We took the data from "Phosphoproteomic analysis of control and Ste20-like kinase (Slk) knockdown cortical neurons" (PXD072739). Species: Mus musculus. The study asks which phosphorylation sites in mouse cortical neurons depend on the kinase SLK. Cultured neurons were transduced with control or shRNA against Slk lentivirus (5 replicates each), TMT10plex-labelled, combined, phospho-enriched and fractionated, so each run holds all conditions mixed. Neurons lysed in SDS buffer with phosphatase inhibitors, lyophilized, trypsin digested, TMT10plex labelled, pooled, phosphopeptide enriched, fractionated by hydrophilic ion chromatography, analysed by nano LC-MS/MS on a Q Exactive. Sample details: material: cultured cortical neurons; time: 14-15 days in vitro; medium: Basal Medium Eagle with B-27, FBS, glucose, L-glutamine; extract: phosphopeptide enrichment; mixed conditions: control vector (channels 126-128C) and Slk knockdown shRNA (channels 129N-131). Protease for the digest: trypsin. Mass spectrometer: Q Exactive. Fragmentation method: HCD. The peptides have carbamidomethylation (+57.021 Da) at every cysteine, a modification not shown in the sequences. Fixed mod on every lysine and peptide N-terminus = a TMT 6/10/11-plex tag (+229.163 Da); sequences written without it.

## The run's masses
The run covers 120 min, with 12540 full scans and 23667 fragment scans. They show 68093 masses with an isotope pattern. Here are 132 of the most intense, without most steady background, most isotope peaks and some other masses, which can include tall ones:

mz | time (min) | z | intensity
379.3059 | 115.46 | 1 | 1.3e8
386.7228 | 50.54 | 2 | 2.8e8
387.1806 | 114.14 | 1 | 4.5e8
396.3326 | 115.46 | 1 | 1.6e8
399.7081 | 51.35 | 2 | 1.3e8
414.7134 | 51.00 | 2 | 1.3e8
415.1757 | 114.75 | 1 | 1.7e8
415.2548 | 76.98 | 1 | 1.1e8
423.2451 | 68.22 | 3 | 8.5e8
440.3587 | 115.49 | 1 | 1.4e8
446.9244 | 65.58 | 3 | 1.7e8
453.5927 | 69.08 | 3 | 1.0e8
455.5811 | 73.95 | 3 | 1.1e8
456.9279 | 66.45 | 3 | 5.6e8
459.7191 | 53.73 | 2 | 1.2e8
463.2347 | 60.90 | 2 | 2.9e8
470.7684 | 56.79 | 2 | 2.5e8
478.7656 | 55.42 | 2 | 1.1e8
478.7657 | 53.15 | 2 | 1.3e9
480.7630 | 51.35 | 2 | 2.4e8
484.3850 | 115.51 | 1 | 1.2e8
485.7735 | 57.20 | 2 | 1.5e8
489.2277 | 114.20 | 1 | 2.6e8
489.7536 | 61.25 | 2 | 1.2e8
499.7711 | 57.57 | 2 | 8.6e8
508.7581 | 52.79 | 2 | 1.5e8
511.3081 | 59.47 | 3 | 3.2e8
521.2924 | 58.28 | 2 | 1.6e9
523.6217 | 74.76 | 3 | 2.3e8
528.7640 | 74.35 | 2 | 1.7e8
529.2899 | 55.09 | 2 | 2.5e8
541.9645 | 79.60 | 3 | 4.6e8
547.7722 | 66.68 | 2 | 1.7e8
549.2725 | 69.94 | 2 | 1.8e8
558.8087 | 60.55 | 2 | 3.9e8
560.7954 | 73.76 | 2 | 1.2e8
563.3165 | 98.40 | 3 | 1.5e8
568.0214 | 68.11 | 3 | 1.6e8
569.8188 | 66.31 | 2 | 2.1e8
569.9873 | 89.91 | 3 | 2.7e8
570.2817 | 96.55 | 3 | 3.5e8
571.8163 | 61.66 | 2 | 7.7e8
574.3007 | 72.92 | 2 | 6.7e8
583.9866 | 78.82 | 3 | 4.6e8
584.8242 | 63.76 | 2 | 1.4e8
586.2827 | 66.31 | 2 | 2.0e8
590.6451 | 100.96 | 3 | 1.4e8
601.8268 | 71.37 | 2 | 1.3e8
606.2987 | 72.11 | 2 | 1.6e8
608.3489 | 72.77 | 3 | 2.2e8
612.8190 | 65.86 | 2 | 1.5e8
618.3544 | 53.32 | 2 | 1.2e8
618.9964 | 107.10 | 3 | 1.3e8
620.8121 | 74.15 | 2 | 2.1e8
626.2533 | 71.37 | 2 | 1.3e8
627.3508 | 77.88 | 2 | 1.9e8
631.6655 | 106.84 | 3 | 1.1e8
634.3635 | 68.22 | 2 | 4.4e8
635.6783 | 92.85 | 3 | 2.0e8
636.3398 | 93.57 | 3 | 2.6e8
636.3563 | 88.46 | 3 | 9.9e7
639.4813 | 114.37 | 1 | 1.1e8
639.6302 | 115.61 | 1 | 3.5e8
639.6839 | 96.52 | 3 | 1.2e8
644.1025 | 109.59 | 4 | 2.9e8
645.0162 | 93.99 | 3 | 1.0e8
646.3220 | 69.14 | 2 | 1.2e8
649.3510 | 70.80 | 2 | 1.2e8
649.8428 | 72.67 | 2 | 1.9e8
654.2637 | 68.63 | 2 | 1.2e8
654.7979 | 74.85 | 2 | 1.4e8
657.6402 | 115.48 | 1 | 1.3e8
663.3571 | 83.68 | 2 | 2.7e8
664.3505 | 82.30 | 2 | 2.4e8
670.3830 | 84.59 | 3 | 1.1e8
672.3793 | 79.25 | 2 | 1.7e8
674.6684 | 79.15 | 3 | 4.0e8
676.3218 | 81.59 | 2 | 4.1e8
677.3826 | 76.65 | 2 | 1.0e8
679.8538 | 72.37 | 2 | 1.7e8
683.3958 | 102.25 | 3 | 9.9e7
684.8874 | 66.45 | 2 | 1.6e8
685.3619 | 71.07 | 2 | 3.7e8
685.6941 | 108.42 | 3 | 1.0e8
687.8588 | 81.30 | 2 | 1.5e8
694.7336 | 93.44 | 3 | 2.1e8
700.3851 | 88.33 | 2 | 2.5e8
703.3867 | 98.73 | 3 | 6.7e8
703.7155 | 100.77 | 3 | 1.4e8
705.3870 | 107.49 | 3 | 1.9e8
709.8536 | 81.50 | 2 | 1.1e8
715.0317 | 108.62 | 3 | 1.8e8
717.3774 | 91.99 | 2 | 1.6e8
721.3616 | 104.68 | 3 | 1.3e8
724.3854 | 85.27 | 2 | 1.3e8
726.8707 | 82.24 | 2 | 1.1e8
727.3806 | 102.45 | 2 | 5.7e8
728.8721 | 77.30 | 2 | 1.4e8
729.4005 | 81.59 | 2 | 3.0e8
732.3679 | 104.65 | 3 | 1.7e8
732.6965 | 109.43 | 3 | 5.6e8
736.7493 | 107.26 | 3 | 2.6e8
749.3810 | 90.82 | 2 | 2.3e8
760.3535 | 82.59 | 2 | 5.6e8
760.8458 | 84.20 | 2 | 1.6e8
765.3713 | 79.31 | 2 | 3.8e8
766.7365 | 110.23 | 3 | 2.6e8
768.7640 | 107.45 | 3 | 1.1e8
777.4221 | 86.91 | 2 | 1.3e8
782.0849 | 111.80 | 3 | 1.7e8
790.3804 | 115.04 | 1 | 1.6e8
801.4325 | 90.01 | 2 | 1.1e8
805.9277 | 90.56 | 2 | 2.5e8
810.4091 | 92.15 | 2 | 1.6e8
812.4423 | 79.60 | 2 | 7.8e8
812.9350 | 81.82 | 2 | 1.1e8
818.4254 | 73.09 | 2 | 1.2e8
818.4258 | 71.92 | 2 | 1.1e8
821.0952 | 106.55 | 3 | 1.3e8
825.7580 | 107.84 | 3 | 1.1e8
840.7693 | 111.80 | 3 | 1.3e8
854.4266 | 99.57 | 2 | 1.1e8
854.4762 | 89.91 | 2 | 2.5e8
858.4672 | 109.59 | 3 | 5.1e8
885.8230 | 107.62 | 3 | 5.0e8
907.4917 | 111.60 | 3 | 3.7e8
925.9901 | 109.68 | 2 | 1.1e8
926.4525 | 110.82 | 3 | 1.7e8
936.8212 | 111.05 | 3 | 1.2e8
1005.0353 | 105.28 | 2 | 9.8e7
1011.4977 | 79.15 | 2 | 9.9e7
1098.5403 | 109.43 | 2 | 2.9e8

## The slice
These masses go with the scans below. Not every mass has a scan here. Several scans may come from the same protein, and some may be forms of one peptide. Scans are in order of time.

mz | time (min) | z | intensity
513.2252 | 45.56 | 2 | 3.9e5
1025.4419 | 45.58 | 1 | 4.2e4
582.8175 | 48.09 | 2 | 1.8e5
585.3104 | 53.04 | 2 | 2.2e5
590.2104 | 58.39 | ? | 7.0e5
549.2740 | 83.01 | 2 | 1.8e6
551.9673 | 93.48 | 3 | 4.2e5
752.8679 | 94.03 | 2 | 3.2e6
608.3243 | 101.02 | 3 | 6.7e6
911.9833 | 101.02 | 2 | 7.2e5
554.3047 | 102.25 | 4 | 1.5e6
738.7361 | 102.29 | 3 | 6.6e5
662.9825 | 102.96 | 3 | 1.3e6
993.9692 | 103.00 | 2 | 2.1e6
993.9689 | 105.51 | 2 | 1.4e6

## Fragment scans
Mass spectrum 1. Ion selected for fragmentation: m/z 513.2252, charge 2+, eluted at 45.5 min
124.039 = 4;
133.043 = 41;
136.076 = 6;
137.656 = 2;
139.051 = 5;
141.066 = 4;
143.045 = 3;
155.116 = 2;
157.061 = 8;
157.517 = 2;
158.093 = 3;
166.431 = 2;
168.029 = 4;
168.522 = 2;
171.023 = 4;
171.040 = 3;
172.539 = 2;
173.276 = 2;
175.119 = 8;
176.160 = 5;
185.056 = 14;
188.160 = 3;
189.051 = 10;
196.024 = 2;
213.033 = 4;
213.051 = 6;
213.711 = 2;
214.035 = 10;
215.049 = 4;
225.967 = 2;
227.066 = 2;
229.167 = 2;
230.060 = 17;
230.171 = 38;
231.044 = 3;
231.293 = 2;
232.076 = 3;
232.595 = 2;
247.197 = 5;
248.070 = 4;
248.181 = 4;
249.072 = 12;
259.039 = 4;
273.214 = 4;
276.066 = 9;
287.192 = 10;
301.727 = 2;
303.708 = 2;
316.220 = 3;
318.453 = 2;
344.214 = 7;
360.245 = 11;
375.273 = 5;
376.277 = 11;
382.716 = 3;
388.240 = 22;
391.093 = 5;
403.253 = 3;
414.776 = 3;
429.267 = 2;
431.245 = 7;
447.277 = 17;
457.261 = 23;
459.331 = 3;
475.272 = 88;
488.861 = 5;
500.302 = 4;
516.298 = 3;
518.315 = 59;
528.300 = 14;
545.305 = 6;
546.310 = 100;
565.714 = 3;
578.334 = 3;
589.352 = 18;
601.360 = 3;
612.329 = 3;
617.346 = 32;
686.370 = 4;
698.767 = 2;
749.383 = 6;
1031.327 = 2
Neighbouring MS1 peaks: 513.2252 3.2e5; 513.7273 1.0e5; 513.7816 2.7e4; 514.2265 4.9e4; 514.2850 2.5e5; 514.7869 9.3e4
Ranked matches:
- GTSAACDD (0.98)
Ions assigned: immonium C(cam) (133.043); tag ion (230.171); int(AC) (232.076); int(CD-CO) (248.070); y2 (249.072); int(CD) (276.066); b1 (287.192); a2 (360.245); b2 (388.240); y3-H2O (391.093); a3 (447.277); b3-H2O (457.261); b3 (475.272); a4 (518.315); b4-H2O (528.300); b4 (546.310); a5 (589.352); b5 (617.346)

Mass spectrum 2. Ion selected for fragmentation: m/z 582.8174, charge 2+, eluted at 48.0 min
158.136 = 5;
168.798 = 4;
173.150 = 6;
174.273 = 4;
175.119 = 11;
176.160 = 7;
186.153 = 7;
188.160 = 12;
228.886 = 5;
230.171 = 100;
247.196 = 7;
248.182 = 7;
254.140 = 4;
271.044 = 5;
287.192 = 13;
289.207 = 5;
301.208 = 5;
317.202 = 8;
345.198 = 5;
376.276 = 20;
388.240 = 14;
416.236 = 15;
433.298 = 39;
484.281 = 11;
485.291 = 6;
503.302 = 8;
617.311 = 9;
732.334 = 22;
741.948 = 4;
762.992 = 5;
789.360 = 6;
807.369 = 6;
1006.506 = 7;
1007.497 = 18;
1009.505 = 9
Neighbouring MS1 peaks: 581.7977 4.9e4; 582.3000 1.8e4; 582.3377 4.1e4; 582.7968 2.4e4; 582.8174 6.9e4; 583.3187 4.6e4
Ranked matches:
- GESNDGK (0.80)
Ions assigned: tag ion (230.171); b1 (287.192); y1 (376.276); a2 (388.240); b2 (416.236); y2 (433.298); b4 (617.311); b5 (732.334); b6 (789.360)

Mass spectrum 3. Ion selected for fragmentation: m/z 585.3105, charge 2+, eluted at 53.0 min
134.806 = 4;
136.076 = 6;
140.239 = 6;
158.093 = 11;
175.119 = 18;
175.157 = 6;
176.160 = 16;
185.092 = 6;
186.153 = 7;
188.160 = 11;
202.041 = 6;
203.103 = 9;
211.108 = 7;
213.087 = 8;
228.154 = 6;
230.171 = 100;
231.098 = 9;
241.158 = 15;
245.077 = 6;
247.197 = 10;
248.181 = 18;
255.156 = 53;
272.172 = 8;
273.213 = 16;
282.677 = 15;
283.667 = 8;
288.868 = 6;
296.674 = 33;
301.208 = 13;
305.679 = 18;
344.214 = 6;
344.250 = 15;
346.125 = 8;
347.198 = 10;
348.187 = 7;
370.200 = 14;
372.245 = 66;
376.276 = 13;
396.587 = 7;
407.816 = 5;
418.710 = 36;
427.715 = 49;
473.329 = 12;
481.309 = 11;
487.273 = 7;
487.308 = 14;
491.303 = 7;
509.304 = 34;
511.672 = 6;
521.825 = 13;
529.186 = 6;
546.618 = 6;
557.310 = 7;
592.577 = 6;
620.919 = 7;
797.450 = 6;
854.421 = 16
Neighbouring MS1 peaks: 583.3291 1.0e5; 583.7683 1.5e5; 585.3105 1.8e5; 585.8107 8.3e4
Ranked matches: unidentified

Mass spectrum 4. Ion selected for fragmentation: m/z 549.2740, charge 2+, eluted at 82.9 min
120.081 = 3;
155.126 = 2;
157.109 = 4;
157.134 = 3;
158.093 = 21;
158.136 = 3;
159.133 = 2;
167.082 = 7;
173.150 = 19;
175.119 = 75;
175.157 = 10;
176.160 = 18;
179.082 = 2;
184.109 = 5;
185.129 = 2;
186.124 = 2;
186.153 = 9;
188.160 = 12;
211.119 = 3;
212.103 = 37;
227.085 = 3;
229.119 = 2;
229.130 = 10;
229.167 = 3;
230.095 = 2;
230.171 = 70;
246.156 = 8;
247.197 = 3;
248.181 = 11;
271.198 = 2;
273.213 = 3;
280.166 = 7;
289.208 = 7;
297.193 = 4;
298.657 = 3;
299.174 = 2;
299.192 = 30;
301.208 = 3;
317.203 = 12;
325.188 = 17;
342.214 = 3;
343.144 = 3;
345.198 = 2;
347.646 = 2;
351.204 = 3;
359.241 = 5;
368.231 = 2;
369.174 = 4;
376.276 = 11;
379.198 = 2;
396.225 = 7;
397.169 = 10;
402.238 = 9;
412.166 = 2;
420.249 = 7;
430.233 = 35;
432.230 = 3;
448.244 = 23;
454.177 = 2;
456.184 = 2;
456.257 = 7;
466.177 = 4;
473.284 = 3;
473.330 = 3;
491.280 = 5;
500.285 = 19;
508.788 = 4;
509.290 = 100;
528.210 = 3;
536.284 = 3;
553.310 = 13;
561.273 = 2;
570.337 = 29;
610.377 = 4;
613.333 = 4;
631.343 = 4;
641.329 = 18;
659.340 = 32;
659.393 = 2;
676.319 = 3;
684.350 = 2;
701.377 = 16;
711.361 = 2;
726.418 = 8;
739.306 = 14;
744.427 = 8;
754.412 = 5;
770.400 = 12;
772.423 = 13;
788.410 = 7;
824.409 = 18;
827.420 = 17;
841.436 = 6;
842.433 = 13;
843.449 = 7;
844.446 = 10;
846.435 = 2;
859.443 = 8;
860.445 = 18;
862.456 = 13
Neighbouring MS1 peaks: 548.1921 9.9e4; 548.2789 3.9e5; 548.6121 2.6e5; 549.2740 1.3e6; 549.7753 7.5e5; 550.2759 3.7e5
Ranked matches:
- S(ph)MPNLAR (0.99)
Ions assigned: y1-H2O (157.109); y1-NH3 (158.093); y1 (175.119); y2-NH3 (229.130); tag ion (230.171); y2 (246.156); int(NLA) (299.174); int(PNL) (325.188); y3-NH3 (342.214); int(MPN) (343.144); y3 (359.241); a1 (369.174); int(PNLA) (396.225); b1 (397.169); b2-H3PO4 (430.233); y4-NH3 (456.257); y4 (473.284); precursor-H3PO4++ (500.285); b2 (528.210); y5-NH3 (553.310); y5 (570.337); b4-H3PO4 (641.329); y6-NH3 (684.350); y6 (701.377); b4 (739.306); b5-H3PO4 (754.412)

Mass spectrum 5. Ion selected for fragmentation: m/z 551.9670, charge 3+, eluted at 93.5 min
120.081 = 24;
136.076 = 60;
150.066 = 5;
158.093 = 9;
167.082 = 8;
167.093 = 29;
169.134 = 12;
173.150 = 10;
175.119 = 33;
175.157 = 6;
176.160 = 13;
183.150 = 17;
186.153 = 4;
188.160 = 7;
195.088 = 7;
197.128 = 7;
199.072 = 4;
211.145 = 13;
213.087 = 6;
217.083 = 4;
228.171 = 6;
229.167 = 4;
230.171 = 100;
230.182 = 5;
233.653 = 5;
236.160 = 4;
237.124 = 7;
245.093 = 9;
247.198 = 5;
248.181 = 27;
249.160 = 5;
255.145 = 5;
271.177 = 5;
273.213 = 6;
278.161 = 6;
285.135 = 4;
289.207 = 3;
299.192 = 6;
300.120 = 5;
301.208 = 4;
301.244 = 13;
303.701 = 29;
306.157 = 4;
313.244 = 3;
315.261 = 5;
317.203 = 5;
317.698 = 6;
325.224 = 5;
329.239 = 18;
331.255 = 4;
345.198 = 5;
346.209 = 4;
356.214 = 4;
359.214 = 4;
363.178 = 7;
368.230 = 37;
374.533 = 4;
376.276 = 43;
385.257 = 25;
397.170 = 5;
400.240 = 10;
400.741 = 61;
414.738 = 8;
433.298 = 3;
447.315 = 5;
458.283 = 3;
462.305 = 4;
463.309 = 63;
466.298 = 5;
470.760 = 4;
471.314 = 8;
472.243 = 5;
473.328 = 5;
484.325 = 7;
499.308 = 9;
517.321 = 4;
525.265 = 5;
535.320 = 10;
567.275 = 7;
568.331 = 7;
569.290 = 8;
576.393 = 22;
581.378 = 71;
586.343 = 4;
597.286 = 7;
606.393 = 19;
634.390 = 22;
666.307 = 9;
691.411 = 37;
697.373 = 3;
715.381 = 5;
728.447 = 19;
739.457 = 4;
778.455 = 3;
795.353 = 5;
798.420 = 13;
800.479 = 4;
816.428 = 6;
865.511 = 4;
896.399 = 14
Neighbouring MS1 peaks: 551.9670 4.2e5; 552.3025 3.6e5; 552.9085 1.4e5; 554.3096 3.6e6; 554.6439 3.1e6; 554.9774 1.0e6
Ranked matches:
- VHS(ph)VGHFPVPIR (0.99)
Ions assigned: immonium F (120.081); y1-NH3 (158.093); y1 (175.119); tag ion (230.171); b2++ (233.653); y2-NH3 (271.177); a1 (301.244); b4-H3PO4++ (317.698); b1 (329.239); b5-H3PO4++ (346.209); y6-NH3++ (356.214); y3-NH3 (368.230); y3 (385.257); b6-H3PO4++ (414.738); b2 (466.298); y4 (484.325); b3-H3PO4 (535.320); y5 (581.378); b4-H3PO4 (634.390); b5-H3PO4 (691.411); y6 (728.447); y7 (865.511)

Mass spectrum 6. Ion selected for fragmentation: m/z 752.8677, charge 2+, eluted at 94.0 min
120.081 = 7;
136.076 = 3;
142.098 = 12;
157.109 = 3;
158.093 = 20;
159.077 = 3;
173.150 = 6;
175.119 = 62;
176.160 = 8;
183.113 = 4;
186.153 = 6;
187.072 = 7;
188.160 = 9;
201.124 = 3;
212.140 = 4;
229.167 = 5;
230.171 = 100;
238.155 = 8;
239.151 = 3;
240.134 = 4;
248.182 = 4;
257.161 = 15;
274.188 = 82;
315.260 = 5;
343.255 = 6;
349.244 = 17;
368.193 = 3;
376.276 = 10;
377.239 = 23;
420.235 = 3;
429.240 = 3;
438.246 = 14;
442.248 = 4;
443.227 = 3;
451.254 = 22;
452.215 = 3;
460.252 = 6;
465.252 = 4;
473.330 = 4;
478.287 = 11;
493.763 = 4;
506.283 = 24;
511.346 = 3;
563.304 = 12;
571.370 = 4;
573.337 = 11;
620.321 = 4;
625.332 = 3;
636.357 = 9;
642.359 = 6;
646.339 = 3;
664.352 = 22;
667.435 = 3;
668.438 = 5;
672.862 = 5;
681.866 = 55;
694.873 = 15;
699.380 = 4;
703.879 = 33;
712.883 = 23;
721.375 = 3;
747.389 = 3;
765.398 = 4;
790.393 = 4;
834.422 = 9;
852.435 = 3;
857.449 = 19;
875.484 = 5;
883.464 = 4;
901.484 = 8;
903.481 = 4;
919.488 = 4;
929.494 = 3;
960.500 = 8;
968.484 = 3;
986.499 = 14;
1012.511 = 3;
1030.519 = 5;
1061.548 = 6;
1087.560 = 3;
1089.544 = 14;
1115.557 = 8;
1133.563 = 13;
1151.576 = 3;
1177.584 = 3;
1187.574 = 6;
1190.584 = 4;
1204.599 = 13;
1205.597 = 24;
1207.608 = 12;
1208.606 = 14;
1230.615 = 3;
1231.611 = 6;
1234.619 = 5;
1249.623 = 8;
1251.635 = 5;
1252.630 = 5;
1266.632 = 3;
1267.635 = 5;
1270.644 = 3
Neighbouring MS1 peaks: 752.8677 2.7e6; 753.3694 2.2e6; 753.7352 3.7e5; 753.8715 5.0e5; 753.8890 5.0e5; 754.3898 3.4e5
Ranked matches:
- FEGTTS(ph)LGEVR (0.98)
Ions assigned: immonium F (120.081); y1-H2O (157.109); y1-NH3 (158.093); y1 (175.119); tag ion (230.171); y2-NH3 (257.161); y2 (274.188); a1 (349.244); b1 (377.239); y4-NH3 (443.227); y4 (460.252); a2 (478.287); b2 (506.283); b3 (563.304); y5 (573.337); a4 (636.357); y6-H3PO4 (642.359); b4-H2O (646.339); b4 (664.352); precursor-H3PO4++ (703.879); b5-H2O (747.389); b5 (765.398); b6-H3PO4 (834.422); y9-H3PO4 (901.484); y10-H3PO4 (1030.519); b9-H3PO4 (1133.563)

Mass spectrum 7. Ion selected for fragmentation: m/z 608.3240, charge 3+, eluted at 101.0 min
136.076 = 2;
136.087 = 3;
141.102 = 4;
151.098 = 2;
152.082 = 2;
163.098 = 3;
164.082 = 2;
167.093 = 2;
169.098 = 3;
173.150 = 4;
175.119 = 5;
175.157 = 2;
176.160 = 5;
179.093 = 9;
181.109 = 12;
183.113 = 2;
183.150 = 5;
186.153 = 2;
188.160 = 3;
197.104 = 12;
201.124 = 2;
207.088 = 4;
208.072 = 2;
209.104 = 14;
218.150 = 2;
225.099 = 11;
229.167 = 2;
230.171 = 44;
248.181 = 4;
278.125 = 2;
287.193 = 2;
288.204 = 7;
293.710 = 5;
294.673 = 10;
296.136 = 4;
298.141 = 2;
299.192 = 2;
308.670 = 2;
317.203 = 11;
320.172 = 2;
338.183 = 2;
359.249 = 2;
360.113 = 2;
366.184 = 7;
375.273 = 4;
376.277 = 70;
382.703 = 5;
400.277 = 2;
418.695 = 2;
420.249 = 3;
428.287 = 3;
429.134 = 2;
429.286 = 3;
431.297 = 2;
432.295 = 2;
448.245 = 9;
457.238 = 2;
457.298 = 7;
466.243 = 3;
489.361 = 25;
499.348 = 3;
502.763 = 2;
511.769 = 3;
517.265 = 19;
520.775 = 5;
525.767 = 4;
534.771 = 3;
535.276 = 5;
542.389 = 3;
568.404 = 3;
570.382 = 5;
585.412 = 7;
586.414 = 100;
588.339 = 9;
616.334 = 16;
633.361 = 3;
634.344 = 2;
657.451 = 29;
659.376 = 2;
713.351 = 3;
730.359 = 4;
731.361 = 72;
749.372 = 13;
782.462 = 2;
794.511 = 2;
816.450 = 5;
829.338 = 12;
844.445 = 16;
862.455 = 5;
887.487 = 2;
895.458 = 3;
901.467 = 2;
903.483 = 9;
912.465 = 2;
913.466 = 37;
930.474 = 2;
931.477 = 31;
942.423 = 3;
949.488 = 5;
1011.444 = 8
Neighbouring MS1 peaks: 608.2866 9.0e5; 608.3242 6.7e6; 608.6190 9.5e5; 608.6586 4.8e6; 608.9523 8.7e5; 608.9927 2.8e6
Ranked matches:
- SMS(ph)VDLSHAPLK (0.99)
Ions assigned: int(AP-CO) (141.102); int(AP) (169.098); int(HA-CO) (181.109); int(LS-H2O) (183.113); int(SH-CO) (197.104); int(LS) (201.124); int(SH-H2O) (207.088); int(HA) (209.104); int(SH) (225.099); tag ion (230.171); int(SHA-H2O) (278.125); y3++ (293.710); int(SHA) (296.136); b1 (317.203); int(LSH-H2O) (320.172); int(LSH) (338.183); y1-NH3 (359.249); y1 (376.277); a2 (420.249); b2 (448.245); y2 (489.361); b3-H3PO4 (517.265); b8-H3PO4++ (534.771); y3-H2O (568.404); y3 (586.414); b4-H3PO4 (616.334); y4 (657.451); b5-H3PO4 (731.361); y5 (794.511); b5 (829.338); b6-H3PO4 (844.445); b7-H3PO4 (931.477); b6 (942.423); b7-H2O (1011.444)

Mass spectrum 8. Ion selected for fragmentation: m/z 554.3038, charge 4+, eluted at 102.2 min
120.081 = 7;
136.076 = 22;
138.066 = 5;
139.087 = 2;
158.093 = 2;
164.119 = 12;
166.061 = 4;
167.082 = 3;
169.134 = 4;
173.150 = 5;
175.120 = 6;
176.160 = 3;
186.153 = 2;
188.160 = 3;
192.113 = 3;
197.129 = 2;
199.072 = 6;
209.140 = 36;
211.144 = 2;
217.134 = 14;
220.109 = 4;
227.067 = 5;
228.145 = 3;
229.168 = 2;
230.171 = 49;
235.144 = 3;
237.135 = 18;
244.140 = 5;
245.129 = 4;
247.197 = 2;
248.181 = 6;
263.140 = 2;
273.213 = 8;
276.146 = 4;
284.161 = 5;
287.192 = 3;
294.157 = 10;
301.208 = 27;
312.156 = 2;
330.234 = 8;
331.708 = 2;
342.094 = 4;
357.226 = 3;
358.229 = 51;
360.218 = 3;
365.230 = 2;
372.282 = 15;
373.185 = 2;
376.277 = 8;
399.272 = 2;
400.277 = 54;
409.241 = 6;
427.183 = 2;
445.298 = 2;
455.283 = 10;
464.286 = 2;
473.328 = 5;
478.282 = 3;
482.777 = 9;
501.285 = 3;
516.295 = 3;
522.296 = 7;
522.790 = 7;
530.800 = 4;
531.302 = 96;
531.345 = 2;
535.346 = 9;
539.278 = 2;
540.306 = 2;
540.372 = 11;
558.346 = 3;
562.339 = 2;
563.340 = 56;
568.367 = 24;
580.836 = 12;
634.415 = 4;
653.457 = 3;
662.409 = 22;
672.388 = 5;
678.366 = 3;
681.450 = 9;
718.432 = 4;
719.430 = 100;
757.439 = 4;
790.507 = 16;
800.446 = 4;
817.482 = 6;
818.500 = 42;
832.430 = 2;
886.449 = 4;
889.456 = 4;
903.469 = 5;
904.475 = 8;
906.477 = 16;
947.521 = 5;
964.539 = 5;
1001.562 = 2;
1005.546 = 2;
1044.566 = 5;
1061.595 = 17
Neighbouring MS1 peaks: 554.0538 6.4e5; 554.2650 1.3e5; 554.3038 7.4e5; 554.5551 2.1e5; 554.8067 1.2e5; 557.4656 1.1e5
Ranked matches:
- AVYVGVHVPFSKES(ph)R via the M+1 peak (0.70)
- AVYVGVHVPFS(ph)KESR via the M+1 peak (0.30)
Ions assigned (top candidate): immonium F (120.081); immonium Y (136.076); y1-NH3 (158.093); int(VP-CO) (169.134); y1 (175.120); int(VP) (197.129); int(VH-CO) (209.140); int(PF-CO) (217.134); tag ion (230.171); int(VY-CO) (235.144); int(VH) (237.135); y2-H3PO4 (244.140); int(PF) (245.129); int(VY) (263.140); a1 (273.213); int(GVH) (294.157); b1 (301.208); a2 (372.282); y3-H3PO4 (373.185); b2 (400.277); y5-H3PO4++ (409.241); int(SK) (445.298); b7++ (478.282); y6-H3PO4++ (482.777); y7-H3PO4++ (531.302); a3 (535.346); b3 (563.340); y8-H3PO4++ (580.836); a4 (634.415); b4 (662.409); b5 (719.430); a6 (790.507); y5-H3PO4 (817.482); b6 (818.500); y6-H3PO4 (964.539); y7-H3PO4 (1061.595)

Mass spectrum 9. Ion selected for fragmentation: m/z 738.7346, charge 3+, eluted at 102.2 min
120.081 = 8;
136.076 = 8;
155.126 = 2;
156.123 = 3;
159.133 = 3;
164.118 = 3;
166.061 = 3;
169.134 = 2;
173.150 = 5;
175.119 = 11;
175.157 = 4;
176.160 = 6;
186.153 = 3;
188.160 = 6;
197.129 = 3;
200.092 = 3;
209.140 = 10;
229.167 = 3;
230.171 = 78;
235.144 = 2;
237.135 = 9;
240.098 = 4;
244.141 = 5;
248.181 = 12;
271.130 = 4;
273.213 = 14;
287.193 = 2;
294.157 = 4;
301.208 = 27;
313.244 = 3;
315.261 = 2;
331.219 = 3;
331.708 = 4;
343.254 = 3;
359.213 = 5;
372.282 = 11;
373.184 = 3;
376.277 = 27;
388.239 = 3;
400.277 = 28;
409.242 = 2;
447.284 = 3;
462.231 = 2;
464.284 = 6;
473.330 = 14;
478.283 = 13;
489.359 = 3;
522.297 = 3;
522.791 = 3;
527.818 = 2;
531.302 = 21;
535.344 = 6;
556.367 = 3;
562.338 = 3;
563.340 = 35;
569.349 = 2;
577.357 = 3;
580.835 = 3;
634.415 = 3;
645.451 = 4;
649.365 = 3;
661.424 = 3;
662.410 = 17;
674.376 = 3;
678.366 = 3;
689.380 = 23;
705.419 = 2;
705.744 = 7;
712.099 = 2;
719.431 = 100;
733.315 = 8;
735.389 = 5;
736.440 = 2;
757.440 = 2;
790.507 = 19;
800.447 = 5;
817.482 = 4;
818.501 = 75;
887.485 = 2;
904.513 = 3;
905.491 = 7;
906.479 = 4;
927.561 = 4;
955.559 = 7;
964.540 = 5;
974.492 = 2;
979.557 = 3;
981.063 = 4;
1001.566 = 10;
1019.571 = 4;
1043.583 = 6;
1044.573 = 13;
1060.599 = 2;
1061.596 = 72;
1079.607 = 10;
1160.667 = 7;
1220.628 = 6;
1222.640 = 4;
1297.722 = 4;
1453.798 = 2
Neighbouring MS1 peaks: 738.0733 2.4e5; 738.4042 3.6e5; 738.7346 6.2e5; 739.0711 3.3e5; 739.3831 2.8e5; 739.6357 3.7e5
Ranked matches:
- AVYVGVHVPFSKES(ph)R via the M+1 peak (0.90)
- AVYVGVHVPFS(ph)KESR via the M+1 peak (0.10)
Ions assigned (top candidate): immonium F (120.081); immonium Y (136.076); int(VP-CO) (169.134); y1 (175.119); int(VP) (197.129); int(VH-CO) (209.140); tag ion (230.171); int(VH) (237.135); y2-H3PO4 (244.141); a1 (273.213); int(GVH) (294.157); b1 (301.208); a2 (372.282); y3-H3PO4 (373.184); b2 (400.277); y5-H3PO4++ (409.242); b7++ (478.283); b8++ (527.818); y7-H3PO4++ (531.302); a3 (535.344); b3 (563.340); y8-H3PO4++ (580.835); a4 (634.415); y9-H3PO4++ (649.365); b4 (662.410); precursor-H3PO4+++ (705.744); b5 (719.431); a6 (790.507); y5-H3PO4 (817.482); b6 (818.501); a7 (927.561); b7 (955.559); y6-H3PO4 (964.540); y7-H3PO4 (1061.596); y8-H3PO4 (1160.667); y9-H3PO4 (1297.722)

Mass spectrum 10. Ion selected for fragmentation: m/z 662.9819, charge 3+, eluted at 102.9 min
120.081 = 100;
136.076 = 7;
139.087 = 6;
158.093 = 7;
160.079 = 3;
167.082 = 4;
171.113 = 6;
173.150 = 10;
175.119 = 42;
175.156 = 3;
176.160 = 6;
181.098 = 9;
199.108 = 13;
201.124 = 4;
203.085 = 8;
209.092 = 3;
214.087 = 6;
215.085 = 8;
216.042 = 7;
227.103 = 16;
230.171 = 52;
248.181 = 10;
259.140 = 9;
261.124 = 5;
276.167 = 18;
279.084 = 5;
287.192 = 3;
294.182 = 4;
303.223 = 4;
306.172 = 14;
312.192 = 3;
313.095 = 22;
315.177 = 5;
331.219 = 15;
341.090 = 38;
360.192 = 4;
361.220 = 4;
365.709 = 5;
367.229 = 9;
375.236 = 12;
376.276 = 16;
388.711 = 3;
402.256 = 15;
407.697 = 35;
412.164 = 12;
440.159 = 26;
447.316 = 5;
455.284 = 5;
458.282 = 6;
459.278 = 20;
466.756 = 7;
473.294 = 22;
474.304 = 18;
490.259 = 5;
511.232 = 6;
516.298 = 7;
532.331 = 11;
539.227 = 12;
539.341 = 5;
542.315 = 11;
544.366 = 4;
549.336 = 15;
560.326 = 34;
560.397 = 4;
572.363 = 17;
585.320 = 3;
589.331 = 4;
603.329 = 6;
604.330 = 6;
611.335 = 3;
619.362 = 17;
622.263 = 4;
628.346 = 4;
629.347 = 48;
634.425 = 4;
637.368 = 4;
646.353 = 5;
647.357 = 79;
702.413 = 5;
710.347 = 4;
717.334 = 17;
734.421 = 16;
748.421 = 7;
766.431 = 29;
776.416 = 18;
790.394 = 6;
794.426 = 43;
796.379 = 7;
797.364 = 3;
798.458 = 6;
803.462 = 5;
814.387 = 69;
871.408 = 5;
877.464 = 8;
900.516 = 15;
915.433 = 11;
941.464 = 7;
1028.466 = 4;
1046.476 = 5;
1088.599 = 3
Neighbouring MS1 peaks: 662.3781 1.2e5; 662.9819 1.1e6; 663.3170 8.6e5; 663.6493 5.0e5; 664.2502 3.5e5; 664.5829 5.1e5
Ranked matches:
- TAGTSFM(ox)MTPY(ph)VVTR (0.99)
Ions assigned: immonium F (120.081); immonium Y (136.076); y1-NH3 (158.093); int(TP-CO) (171.113); y1 (175.119); int(TP-H2O) (181.098); int(TP) (199.108); int(VT) (201.124); immonium Y(ph) (216.042); tag ion (230.171); y2-NH3 (259.140); y2 (276.167); int(M(ox)M) (279.084); a1 (303.223); int(PY(ph)-CO) (313.095); b1 (331.219); int(PY(ph)) (341.090); y3 (375.236); b2 (402.256); y6++ (407.697); int(PY(ph)V) (440.159); b3 (459.278); y4 (474.304); a4 (532.331); int(PY(ph)VV) (539.227); b4-H2O (542.315); b4 (560.326); a5 (619.362); b5-H2O (629.347); b5 (647.357); y5 (717.334); a6 (766.431); b6-H2O (776.416); b6 (794.426); y6-H2O (796.379); y6-NH3 (797.364); y6 (814.387); b7-CH4SO (877.464); y7 (915.433); b7 (941.464); y8-H2O (1028.466); y8 (1046.476)

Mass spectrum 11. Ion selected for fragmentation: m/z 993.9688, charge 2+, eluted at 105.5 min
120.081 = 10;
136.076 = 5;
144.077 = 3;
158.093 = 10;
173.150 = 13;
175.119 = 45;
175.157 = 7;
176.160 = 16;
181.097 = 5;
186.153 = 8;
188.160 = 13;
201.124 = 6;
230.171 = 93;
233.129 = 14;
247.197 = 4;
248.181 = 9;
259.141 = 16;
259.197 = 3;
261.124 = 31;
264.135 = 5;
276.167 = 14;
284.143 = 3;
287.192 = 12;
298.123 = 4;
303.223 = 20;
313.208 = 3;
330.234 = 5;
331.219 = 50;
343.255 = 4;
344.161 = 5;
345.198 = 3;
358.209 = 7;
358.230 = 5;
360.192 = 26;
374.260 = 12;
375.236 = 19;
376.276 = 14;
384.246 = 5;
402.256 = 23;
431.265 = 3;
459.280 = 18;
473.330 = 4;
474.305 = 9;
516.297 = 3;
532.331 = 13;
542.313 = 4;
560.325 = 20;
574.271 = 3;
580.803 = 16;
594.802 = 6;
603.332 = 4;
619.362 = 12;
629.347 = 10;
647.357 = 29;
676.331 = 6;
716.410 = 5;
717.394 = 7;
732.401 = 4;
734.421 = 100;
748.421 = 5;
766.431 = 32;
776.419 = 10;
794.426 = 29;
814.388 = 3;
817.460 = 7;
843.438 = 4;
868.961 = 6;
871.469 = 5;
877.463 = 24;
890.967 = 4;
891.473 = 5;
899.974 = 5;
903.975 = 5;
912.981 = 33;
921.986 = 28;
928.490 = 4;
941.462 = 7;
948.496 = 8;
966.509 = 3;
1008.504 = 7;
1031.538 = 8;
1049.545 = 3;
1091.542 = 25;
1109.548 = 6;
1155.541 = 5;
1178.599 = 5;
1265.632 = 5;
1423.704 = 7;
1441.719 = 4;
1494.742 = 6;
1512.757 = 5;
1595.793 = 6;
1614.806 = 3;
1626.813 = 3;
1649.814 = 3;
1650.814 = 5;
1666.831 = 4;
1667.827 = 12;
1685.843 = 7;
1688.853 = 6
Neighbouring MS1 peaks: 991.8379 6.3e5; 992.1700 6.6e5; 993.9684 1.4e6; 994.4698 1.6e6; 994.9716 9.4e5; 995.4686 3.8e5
Same neutral mass as scan 10, at another charge, but 3 min later. A modification may sit on another residue here, which would move the fragments between the two sites. Recurring here: scan 10's b4, b5, b6, b7, y1, y2, y3 and y4.
Ranked matches:
- TAGTSFM(ox)MT(ph)PYVVTR (0.99)
Ions assigned: immonium F (120.081); immonium Y (136.076); y1-NH3 (158.093); y1 (175.119); int(VT) (201.124); tag ion (230.171); int(PY-CO) (233.129); y2-NH3 (259.141); int(PY) (261.124); y2 (276.167); a1 (303.223); b1 (331.219); y3-NH3 (358.209); int(PYV) (360.192); a2 (374.260); y3 (375.236); b2-H2O (384.246); b2 (402.256); b3 (459.280); y4 (474.305); a4 (532.331); b4-H2O (542.313); b4 (560.325); y5-H2O (619.362); b5-H2O (629.347); b5 (647.357); y6-H2O (716.410); y6-NH3 (717.394); y6 (734.421); a6 (766.431); b6-H2O (776.419); b6 (794.426); y7-H3PO4 (817.460); b7-CH4SO (877.463); b7 (941.462); y8-H3PO4 (948.496); b8-CH4SO (1008.504); b9-H3PO4 (1155.541)

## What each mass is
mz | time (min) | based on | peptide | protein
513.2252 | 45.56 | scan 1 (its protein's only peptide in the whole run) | GTSAACDD | Pitpnb (rests on one peptide)
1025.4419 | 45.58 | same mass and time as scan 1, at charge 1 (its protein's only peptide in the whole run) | GTSAACDD | Pitpnb (rests on one peptide)
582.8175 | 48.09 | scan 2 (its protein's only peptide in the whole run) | GESNDGK (uncertain) | Ptpn11, if the peptide is right (rests on one peptide)
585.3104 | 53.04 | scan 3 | unknown | -
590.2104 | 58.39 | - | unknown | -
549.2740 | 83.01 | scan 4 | S(ph)MPNLAR | Slain1
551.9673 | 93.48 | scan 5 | VHS(ph)VGHFPVPIR | Slain1
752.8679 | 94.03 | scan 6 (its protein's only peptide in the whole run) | FEGTTS(ph)LGEVR | Vps26b (rests on one peptide)
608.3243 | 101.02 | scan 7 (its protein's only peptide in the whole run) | SMS(ph)VDLSHAPLK | Bltp3b (rests on one peptide)
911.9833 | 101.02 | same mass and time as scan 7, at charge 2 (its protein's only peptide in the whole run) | SMS(ph)VDLSHAPLK | Bltp3b (rests on one peptide)
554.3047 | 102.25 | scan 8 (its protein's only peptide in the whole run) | AVYVGVHVPFSKES(ph)R via the M+1 peak (site uncertain) | Slc4a7 (rests on one peptide)
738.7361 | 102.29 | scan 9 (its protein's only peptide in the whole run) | AVYVGVHVPFSKES(ph)R via the M+1 peak (site uncertain) | Slc4a7 (rests on one peptide)
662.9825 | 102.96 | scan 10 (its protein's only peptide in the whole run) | TAGTSFM(ox)MTPY(ph)VVTR | Mapk8 (or a close relative) (rests on one peptide)
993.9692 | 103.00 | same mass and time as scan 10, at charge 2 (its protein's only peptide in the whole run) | TAGTSFM(ox)MTPY(ph)VVTR | Mapk8 (or a close relative) (rests on one peptide)
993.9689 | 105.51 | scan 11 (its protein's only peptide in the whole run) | TAGTSFM(ox)MT(ph)PYVVTR | Mapk8 (or a close relative) (rests on one peptide)

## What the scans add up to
- Scans 4 and 5: 2 peptides of SLAIN motif-containing protein 1 (Slain1, Q68FF7). These scans cover residues 401-407 and 458-469 of its 579 residues.